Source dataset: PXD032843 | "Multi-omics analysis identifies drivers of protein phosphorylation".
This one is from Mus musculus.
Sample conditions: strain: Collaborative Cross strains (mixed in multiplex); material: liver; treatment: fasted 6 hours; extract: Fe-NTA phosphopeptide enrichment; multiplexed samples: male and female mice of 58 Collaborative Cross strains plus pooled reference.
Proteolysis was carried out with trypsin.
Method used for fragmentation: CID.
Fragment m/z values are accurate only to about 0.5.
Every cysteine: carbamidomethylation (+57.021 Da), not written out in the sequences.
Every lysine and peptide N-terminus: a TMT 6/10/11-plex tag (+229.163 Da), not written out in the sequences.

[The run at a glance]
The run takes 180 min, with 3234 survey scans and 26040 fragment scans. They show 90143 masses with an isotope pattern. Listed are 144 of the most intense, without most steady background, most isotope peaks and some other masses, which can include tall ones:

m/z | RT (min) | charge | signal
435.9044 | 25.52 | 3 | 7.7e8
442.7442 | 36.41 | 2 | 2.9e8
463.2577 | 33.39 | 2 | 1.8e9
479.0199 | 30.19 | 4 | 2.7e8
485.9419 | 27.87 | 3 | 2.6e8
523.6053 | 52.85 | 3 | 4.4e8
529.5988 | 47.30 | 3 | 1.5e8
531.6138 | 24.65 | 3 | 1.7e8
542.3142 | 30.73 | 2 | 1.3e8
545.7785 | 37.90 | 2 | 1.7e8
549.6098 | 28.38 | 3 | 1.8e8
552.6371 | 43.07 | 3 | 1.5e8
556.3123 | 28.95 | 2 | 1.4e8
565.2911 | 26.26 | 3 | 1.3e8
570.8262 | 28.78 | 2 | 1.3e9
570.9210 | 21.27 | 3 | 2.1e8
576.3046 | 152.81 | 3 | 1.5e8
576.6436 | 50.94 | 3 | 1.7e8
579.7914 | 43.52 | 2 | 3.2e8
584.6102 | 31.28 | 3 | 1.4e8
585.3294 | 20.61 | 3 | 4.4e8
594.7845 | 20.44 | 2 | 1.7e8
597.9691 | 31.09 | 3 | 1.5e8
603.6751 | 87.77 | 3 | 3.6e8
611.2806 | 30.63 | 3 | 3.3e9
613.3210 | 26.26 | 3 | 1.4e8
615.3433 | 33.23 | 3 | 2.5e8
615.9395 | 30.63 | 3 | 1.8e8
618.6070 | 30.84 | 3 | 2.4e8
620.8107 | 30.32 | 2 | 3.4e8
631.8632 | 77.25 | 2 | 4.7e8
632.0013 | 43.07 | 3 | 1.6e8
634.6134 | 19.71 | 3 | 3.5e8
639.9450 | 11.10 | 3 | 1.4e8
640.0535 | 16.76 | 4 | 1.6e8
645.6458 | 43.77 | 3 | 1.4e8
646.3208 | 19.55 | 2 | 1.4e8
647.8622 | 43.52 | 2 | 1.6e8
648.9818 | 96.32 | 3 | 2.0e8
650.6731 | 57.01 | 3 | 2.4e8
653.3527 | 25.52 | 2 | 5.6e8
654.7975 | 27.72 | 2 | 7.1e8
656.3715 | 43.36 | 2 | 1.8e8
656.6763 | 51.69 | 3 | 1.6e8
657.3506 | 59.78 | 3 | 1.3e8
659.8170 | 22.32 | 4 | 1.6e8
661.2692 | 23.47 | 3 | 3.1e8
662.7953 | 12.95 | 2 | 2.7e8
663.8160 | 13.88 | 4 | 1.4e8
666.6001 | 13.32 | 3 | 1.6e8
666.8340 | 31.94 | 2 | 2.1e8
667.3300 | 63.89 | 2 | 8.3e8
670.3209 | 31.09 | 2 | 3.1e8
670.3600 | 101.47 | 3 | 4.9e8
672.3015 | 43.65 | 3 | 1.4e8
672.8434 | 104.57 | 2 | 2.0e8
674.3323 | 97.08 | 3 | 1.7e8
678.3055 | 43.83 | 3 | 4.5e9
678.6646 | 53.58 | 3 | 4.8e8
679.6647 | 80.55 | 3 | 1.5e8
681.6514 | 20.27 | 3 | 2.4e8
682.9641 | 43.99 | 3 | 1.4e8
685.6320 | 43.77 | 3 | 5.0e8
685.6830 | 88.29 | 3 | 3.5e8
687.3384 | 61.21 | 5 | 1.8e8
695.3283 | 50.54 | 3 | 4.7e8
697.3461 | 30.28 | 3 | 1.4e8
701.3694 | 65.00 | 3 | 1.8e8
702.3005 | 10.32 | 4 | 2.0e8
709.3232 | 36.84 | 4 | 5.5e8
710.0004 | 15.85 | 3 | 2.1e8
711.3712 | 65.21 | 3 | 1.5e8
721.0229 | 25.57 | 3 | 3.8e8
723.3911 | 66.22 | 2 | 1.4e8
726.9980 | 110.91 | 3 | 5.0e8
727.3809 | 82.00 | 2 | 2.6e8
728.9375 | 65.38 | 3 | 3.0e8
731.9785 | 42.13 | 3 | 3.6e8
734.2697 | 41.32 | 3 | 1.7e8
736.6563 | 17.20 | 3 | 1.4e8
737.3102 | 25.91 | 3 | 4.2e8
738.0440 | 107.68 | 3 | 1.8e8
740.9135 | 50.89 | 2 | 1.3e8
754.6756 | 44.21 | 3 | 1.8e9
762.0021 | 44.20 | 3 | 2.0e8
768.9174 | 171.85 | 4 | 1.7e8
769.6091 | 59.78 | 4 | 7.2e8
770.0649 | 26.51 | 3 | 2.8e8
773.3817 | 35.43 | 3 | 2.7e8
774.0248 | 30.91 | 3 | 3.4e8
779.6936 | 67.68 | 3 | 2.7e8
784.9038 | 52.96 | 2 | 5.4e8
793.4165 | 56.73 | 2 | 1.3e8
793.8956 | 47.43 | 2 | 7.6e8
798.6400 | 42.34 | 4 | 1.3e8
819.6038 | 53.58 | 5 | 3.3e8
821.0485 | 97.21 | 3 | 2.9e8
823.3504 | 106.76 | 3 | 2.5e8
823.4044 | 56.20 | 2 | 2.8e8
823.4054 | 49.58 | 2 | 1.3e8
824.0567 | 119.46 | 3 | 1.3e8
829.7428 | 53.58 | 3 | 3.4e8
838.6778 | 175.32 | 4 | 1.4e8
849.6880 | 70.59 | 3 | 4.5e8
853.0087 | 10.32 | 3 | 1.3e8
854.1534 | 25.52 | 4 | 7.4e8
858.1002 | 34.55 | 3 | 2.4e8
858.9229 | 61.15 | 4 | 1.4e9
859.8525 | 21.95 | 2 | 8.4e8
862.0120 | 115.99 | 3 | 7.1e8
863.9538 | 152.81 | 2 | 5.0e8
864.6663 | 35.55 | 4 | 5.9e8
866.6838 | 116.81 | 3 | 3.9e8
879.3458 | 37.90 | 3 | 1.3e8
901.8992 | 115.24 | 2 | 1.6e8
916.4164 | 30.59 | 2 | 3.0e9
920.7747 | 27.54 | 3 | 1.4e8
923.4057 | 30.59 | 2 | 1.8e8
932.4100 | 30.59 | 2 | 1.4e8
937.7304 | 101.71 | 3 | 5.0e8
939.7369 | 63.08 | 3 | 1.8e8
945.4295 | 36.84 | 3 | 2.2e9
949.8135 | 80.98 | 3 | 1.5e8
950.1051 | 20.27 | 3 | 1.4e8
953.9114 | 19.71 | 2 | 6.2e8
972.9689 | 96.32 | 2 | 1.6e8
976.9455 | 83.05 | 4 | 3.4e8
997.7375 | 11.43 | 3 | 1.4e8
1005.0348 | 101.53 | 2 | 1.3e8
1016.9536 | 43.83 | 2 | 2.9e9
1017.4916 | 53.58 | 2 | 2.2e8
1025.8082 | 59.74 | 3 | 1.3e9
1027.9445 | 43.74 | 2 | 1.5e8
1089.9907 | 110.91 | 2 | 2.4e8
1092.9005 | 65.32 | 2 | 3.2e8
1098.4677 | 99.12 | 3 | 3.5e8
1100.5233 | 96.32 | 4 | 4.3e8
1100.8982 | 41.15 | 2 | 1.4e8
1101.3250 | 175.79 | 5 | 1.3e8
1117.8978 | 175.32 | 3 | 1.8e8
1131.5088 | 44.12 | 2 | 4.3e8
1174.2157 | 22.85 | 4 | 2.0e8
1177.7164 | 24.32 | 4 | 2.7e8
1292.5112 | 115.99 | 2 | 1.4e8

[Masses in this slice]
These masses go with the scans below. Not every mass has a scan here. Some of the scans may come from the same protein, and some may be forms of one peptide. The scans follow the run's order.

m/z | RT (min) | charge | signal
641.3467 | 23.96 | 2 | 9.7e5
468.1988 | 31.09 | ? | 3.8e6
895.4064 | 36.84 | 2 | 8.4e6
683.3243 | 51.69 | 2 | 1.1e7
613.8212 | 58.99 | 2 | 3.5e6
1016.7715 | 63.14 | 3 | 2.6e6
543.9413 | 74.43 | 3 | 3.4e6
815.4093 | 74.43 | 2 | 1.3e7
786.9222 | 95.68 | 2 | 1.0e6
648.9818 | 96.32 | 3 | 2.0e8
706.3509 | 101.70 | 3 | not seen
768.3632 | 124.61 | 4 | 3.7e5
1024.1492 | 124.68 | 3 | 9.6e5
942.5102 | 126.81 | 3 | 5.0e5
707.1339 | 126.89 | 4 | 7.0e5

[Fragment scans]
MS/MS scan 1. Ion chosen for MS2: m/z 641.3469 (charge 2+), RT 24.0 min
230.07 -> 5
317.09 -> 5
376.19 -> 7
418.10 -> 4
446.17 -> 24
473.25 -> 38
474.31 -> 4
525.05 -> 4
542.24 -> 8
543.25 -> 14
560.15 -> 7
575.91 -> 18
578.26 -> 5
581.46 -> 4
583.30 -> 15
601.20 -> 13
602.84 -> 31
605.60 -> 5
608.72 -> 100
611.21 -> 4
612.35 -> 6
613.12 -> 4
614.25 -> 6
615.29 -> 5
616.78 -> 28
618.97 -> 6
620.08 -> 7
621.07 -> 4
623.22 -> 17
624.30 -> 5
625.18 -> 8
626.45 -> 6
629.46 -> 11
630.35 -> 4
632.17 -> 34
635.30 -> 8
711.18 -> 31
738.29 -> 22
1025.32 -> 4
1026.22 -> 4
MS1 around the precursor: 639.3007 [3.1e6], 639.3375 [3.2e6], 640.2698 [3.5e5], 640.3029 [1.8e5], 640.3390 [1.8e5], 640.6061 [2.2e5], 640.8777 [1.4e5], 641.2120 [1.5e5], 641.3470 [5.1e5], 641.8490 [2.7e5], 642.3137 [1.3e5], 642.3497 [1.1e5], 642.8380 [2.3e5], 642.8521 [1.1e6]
Matched peaks:
376.19	y1 +K
473.25	y2 +P
317.09	b1 +S
446.17	b2 +E
543.25	b3 +P
542.24	y3-H3PO4
623.22	y3-NH3
738.29	y5-H3PO4
525.05	b3-H2O
711.18	b5-H3PO4
418.10	a2
614.25	a4
632.17	precursor-H2O++
474.31	y2 iso1
Candidate sequences:
1) SEPVS(+79.97)PK 99%
Protein: Chromodomain-helicase-DNA-binding protein 9 (Chd9, Q8BYH8)

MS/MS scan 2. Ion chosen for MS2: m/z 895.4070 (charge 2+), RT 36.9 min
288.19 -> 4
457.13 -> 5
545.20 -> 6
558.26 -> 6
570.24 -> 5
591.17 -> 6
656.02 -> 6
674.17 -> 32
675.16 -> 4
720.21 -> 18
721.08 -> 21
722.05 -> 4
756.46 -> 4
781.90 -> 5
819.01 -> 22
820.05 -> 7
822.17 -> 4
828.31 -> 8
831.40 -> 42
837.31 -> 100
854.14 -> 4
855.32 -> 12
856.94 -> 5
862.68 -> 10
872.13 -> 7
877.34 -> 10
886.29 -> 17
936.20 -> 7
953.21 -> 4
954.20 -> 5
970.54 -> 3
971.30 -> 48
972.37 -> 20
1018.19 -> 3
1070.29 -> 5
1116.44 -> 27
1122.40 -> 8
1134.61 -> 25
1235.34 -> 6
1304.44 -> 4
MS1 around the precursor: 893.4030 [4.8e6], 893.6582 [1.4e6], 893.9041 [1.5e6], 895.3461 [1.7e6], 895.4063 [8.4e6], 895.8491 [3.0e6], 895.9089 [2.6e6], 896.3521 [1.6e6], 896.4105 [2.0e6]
Matched peaks:
288.19	y2 +LR
591.17	y5 +SSE
720.21	y6 +E
936.20	y8 +TD
1122.40	y10 +GE
1235.34	y11 +L
854.14	b6
1070.29	b8 +TD
1304.44	y12-H3PO4
457.13	b3-H3PO4
570.24	b4-H3PO4
756.46	b6-H3PO4
886.29	precursor-H2O++
Candidate sequences:
1) ASS(+79.97)LGETDESSELR 70%
2) AS(+79.97)SLGETDESSELR 25%
Protein: Serine/threonine-protein kinase N2 (Pkn2, Q8BWW9)

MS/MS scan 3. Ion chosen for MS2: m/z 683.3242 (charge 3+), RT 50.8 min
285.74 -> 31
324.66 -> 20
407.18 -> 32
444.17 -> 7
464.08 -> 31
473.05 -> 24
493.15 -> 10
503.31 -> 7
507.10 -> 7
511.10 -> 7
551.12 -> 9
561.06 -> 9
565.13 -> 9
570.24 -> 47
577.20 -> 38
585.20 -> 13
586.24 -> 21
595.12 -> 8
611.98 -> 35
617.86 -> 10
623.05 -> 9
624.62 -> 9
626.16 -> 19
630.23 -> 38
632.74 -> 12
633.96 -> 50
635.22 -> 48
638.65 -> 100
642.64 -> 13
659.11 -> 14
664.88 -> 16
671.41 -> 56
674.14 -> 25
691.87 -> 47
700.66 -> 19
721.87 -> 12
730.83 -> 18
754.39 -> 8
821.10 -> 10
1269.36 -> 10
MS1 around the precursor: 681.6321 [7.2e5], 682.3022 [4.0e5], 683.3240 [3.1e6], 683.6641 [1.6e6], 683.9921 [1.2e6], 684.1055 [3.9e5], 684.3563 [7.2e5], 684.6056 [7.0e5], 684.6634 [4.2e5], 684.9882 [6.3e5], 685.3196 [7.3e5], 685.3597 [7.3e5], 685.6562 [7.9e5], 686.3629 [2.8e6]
Matched peaks:
473.05	y4
570.24	y5 +P
285.74	y5++
632.74	y11++
671.41	b4
730.83	b11-H2O++
Candidate sequences:
1) TPENLEEPSAT(+79.97)PNPSR 50%
2) T(+79.97)PENLEEPSATPNPSR 25%
3) TPENLEEPS(+79.97)ATPNPSR 15%
Protein: Protein Shroom3 (Shroom3, Q9QXN0)

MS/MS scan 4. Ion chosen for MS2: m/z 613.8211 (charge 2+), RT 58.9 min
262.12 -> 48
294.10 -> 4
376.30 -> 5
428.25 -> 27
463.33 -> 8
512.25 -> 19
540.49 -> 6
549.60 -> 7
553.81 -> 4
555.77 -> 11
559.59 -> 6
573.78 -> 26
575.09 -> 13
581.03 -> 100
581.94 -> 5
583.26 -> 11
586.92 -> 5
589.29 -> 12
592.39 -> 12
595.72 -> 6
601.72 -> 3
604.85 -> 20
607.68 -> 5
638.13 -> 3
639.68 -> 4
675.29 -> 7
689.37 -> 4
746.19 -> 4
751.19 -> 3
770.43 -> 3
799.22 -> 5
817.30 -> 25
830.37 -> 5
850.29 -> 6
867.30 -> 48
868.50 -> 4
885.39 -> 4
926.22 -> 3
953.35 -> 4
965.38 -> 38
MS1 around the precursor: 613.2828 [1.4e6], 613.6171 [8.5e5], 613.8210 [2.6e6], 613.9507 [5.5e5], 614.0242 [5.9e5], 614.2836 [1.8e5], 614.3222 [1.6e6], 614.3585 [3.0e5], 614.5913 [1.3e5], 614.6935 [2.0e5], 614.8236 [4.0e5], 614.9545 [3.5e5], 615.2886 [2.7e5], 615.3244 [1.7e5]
Matched peaks:
262.12	y2 +SR
589.29	y5 +LVD
830.37	y7 +LQ
638.13	b3 +S(+79.97)LQ
751.19	b4 +L
850.29	b5 +V
965.38	b6 +D
540.49	b3-H3PO4
867.30	b6-H3PO4
604.85	precursor-H2O++
868.50	b6-H3PO4 iso1
Candidate sequences:
1) S(+79.97)LQLVDSR 99%
Protein: Dedicator of cytokinesis protein 5 (Dock5, B2RY04)

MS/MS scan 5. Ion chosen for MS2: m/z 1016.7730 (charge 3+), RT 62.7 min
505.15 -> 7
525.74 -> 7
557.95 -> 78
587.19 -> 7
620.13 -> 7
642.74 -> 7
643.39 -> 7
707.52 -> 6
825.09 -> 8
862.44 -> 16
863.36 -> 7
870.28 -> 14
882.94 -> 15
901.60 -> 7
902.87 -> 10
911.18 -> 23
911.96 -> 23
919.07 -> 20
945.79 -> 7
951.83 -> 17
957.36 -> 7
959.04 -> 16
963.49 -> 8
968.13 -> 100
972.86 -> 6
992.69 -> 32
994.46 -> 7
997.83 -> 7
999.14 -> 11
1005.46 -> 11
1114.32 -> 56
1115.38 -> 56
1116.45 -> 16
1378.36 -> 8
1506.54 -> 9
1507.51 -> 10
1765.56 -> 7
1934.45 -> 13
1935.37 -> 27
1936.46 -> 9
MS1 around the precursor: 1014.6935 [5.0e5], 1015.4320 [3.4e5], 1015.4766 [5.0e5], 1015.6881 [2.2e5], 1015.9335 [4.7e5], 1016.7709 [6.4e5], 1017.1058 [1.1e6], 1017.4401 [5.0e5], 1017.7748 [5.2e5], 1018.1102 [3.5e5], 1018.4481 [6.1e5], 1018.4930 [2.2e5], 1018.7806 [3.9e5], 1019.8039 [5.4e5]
Matched peaks:
505.15	y2 +EK
620.13	y3 +D
870.28	y5 +SY
1114.32	y7 +PM(+15.99)
557.95	y7++
642.74	y9++ +GL
707.52	y10++ +E
587.19	b4
1506.54	b11
882.94	b13++ +EE
911.18	b14++ +G
1934.45	b15 +L
968.13	b15++
862.44	b14-H3PO4++
919.07	b15-H3PO4++
959.04	b15-H2O++
Candidate sequences:
1) QASAS(+79.97)YDSEEEEEGLPM(+15.99)SYDEK 40%
2) QASASYDS(+79.97)EEEEEGLPM(+15.99)SYDEK 35%
3) QAS(+79.97)ASYDSEEEEEGLPM(+15.99)SYDEK 10%
Protein: Bromodomain-containing protein 3 (Brd3, Q8K2F0)

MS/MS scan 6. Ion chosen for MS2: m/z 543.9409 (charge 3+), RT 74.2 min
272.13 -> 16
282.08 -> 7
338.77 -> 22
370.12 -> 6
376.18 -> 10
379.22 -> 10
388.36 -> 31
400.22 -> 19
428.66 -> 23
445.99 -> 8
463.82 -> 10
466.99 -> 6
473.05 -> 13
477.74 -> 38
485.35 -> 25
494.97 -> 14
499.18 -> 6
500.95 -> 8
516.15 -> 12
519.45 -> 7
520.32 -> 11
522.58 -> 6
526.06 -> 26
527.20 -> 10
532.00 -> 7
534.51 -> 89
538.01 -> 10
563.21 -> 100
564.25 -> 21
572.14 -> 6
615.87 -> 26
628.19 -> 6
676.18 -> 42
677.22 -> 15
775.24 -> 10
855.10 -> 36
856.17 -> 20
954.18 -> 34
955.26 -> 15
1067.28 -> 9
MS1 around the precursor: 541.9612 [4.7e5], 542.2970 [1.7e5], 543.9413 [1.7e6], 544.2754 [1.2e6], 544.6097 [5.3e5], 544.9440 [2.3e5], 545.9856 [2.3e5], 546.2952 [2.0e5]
Matched peaks:
272.13	y2 +PR
400.22	y3 +Q
563.21	y4 +Y
282.08	y4++
676.18	y5 +I
338.77	y5++
775.24	y6 +V
388.36	y6++
855.10	b5
954.18	b6 +V
477.74	b6++
1067.28	b7 +I
534.51	b7++
615.87	b8++ +Y
628.19	b4-H3PO4
379.22	b5-H3PO4++
485.35	b7-H3PO4++
428.66	b6-H3PO4++ or b5++
564.25	y4 iso1
677.22	y5 iso1
856.17	b5 iso1
955.26	b6 iso1
Candidate sequences:
1) IDS(+79.97)TEVIYQPR 85%
2) IDST(+79.97)EVIYQPR 15%
Protein: Serine/threonine-protein kinase STK11 (Stk11, Q9WTK7)

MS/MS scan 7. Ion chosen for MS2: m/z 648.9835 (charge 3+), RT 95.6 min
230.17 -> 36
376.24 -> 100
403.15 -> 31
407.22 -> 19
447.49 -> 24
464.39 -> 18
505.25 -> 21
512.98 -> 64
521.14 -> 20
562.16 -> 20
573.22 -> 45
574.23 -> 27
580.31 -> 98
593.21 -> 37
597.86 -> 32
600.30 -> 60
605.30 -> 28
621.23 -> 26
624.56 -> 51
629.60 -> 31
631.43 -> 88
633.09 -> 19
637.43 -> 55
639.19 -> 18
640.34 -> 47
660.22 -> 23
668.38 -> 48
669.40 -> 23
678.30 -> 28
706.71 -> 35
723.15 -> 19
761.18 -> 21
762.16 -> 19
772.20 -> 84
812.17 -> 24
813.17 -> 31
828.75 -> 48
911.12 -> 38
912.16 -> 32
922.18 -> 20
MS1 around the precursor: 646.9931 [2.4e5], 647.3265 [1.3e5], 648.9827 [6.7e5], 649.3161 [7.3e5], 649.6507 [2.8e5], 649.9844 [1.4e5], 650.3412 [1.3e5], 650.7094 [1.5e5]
Matched peaks:
403.15	y3 +LDR
573.22	y5 +GI
660.22	y6 +S
761.18	y7 +T
512.98	b7++
593.21	b8++ +C
772.20	b12++
828.75	b13++ +L
723.15	b12-H3PO4++
Candidate sequences:
1) QVS(+79.97)ASELCTSGILDR 65%
2) QVSAS(+79.97)ELCTSGILDR 25%
Protein: Epiplakin (Eppk1, Q8R0W0)

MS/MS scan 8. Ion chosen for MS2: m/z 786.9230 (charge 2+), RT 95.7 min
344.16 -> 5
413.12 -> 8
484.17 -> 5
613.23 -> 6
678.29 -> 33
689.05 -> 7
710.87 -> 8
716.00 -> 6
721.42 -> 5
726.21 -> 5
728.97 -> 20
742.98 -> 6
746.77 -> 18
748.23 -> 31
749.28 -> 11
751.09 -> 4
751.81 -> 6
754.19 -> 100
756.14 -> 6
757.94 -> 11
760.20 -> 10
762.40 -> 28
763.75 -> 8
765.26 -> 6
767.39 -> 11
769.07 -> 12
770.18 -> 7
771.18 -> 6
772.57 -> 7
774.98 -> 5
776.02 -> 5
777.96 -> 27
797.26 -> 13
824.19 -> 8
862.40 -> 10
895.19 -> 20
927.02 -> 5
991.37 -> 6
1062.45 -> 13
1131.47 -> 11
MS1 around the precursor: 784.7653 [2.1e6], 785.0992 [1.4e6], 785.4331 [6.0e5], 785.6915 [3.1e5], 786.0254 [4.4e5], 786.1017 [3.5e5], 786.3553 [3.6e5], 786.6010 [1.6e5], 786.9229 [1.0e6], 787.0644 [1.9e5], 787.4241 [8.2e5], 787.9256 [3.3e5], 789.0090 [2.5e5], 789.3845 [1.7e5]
Matched peaks:
678.29	y6
749.28	y7 +A
862.40	y8 +I
1062.45	y10 +AE
344.16	b1 +N
824.19	b5
895.19	b6 +A
1131.47	y11-H3PO4
413.12	b2-H3PO4
613.23	b4-H3PO4
726.21	b5-H3PO4
797.26	b6-H3PO4
777.96	precursor-H2O++
Candidate sequences:
1) NS(+79.97)AEIAPPLPVR 99%
Protein: Dedicator of cytokinesis protein 5 (Dock5, B2RY04)

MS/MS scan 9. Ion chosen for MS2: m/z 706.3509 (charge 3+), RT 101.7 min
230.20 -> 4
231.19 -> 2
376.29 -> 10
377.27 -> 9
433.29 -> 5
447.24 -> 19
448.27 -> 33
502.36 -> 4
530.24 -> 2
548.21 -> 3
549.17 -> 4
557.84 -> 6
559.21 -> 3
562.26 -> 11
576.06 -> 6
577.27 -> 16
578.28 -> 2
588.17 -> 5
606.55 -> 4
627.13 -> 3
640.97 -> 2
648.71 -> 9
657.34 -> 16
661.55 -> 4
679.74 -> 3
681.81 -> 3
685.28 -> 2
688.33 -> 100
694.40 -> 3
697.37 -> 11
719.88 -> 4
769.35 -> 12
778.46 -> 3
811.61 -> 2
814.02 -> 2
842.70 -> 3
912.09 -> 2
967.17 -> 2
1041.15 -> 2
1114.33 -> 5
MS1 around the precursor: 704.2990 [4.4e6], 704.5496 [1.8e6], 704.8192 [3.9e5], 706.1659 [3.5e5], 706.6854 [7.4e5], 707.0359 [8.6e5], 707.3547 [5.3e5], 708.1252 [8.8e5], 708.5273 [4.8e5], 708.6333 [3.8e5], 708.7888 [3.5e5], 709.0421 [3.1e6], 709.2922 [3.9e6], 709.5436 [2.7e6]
Matched peaks:
376.29	y1 +K
433.29	y2 +G
562.26	y3 +E
661.55	y4 +V
502.36	y8++
576.06	y9++ +F
697.37	y11++ +EN
627.13	b3 +VMS(+79.97)
1114.33	b7
685.28	b10++ +PSA
778.46	b12++ +SV
688.33	y11-H2O++
640.97	b9-H2O++
679.74	b11-H3PO4++
719.88	b11-H2O++
769.35	b12-H2O++
Candidate sequences:
1) VMS(+79.97)PENFPSASVEGK 99%
Protein: Chromodomain-helicase-DNA-binding protein 9 (Chd9, Q8BYH8)

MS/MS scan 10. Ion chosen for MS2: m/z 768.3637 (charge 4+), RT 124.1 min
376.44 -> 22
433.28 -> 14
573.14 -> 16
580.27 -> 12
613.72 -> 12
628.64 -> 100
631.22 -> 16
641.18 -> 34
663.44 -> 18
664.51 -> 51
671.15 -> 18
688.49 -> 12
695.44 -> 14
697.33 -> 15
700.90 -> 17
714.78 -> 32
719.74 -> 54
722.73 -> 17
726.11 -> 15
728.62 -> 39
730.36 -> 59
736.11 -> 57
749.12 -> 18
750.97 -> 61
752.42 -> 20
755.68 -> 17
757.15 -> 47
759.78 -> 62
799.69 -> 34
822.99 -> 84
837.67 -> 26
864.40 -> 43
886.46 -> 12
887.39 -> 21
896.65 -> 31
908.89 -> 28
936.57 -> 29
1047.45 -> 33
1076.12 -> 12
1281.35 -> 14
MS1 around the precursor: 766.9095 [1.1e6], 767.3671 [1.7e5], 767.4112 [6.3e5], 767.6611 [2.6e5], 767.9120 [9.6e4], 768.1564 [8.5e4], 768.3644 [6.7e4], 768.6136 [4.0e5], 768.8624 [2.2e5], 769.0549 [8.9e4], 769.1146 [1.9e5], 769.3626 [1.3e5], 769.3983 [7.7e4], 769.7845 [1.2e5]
Matched peaks:
376.44	y6++
628.64	y10++
728.62	y12++ +EA
573.14	b3 +EDV
799.69	b12-H2O++
Candidate sequences:
1) EDVSNFDDEFTSEAPILT(+79.97)PPREPR 85%
Protein: Serine/threonine-protein kinase N2 (Pkn2, Q8BWW9)

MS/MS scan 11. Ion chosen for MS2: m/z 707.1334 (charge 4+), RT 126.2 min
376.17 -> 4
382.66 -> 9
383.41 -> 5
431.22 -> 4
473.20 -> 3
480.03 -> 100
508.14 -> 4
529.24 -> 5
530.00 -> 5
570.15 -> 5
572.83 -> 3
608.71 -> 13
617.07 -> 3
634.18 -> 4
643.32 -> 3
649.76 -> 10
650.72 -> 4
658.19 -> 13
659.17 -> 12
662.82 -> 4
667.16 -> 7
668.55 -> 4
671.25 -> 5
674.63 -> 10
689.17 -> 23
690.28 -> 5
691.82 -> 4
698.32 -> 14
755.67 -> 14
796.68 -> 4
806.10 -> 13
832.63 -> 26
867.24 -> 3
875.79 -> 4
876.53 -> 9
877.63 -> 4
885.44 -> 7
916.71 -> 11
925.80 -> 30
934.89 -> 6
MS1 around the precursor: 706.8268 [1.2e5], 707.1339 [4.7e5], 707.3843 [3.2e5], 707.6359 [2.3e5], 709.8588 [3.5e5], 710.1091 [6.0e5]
Matched peaks:
376.17	y1 +K
473.20	y2 +P
570.15	y3 +P
667.16	y4 +P
382.66	y5++ +P
480.03	y7++ +PP
698.32	b4
755.67	b12++
806.10	b13++ +T
649.76	b11-H3PO4++ or y11-H2O++
Candidate sequences:
1) TLSS(+79.97)PSLQTDGLTASVPPPPPPK 55%
2) TLS(+79.97)SPSLQTDGLTASVPPPPPPK 20%
3) TLSSPS(+79.97)LQTDGLTASVPPPPPPK 5%
4) TLSSPSLQT(+79.97)DGLTASVPPPPPPK 5%
Protein: Dedicator of cytokinesis protein 5 (Dock5, B2RY04)

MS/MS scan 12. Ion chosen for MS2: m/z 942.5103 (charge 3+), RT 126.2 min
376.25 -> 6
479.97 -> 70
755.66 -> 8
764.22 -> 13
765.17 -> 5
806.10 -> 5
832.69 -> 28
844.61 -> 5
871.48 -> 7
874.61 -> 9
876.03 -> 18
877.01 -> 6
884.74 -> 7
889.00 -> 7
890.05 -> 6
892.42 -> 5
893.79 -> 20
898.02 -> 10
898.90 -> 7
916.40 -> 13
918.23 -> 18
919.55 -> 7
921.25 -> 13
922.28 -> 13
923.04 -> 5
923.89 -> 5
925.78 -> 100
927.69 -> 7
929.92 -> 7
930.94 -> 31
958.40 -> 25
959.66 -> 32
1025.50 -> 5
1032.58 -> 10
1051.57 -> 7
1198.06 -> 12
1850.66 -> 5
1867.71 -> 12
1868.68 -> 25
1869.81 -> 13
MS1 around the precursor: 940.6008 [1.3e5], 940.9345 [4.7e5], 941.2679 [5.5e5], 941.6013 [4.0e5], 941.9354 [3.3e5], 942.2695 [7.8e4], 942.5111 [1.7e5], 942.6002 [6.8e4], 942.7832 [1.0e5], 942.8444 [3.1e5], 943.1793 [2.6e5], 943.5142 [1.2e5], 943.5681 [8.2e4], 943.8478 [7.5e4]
Matched peaks:
376.25	y1 +K
764.22	y5
958.40	y7 +PP
479.97	y7++
916.40	y16++
755.66	b12++
806.10	b13++ +T
884.74	b15++ +AS
1867.71	b16 +V
1025.50	b8-H3PO4
876.03	b15-H2O++
1850.66	b16-NH3
925.78	b16-H2O++
832.69	b14-H2O++ or b14-NH3++
765.17	y5 iso1
Candidate sequences:
1) TLSS(+79.97)PSLQTDGLTASVPPPPPPK 40%
2) TLS(+79.97)SPSLQTDGLTASVPPPPPPK 5%
3) TLSSPS(+79.97)LQTDGLTASVPPPPPPK 5%
Protein: Dedicator of cytokinesis protein 5 (Dock5, B2RY04), if the peptide is right

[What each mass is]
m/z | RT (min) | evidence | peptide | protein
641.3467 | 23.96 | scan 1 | SEPVS(+79.97)PK | Chd9
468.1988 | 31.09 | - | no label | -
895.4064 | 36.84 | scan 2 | ASS(+79.97)LGETDESSELR (site uncertain) | Pkn2
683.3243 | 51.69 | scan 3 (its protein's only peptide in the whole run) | TPENLEEPSAT(+79.97)PNPSR (site uncertain) | Shroom3 (rests on one peptide)
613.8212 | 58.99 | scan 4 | S(+79.97)LQLVDSR | Dock5
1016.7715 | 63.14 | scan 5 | QASAS(+79.97)YDSEEEEEGLPM(+15.99)SYDEK (site uncertain) | Brd3
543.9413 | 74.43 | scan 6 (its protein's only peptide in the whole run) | IDS(+79.97)TEVIYQPR (site uncertain) | Stk11 (rests on one peptide)
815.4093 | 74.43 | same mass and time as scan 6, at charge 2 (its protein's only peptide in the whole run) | IDS(+79.97)TEVIYQPR (site uncertain) | Stk11 (rests on one peptide)
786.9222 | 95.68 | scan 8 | NS(+79.97)AEIAPPLPVR | Dock5
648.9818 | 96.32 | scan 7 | QVS(+79.97)ASELCTSGILDR (site uncertain) | Eppk1
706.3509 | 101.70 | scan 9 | VMS(+79.97)PENFPSASVEGK | Chd9
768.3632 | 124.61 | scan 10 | EDVSNFDDEFTSEAPILT(+79.97)PPREPR | Pkn2
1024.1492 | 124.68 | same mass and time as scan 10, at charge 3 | EDVSNFDDEFTSEAPILT(+79.97)PPREPR | Pkn2
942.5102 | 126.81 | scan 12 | TLSS(+79.97)PSLQTDGLTASVPPPPPPK (only a guess) | Dock5, if the peptide is right
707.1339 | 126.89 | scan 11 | TLSS(+79.97)PSLQTDGLTASVPPPPPPK (site uncertain) | Dock5

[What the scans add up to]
- Scans 1 and 9: 2 peptides of Chromodomain-helicase-DNA-binding protein 9 (Chd9, Q8BYH8). These scans cover residues 547-561 and 2074-2080 of its 2885 residues.
- Scans 2 and 10: 2 peptides of Serine/threonine-protein kinase N2 (Pkn2, Q8BWW9). These scans cover residues 580-593 and 940-963 of its 983 residues.
- Scans 4, 8 and 11: 3 peptides of Dedicator of cytokinesis protein 5 (Dock5, B2RY04). These scans cover residues 1765-1772, 1799-1821 and 1831-1842 of its 1868 residues. Scan 12 may belong here too.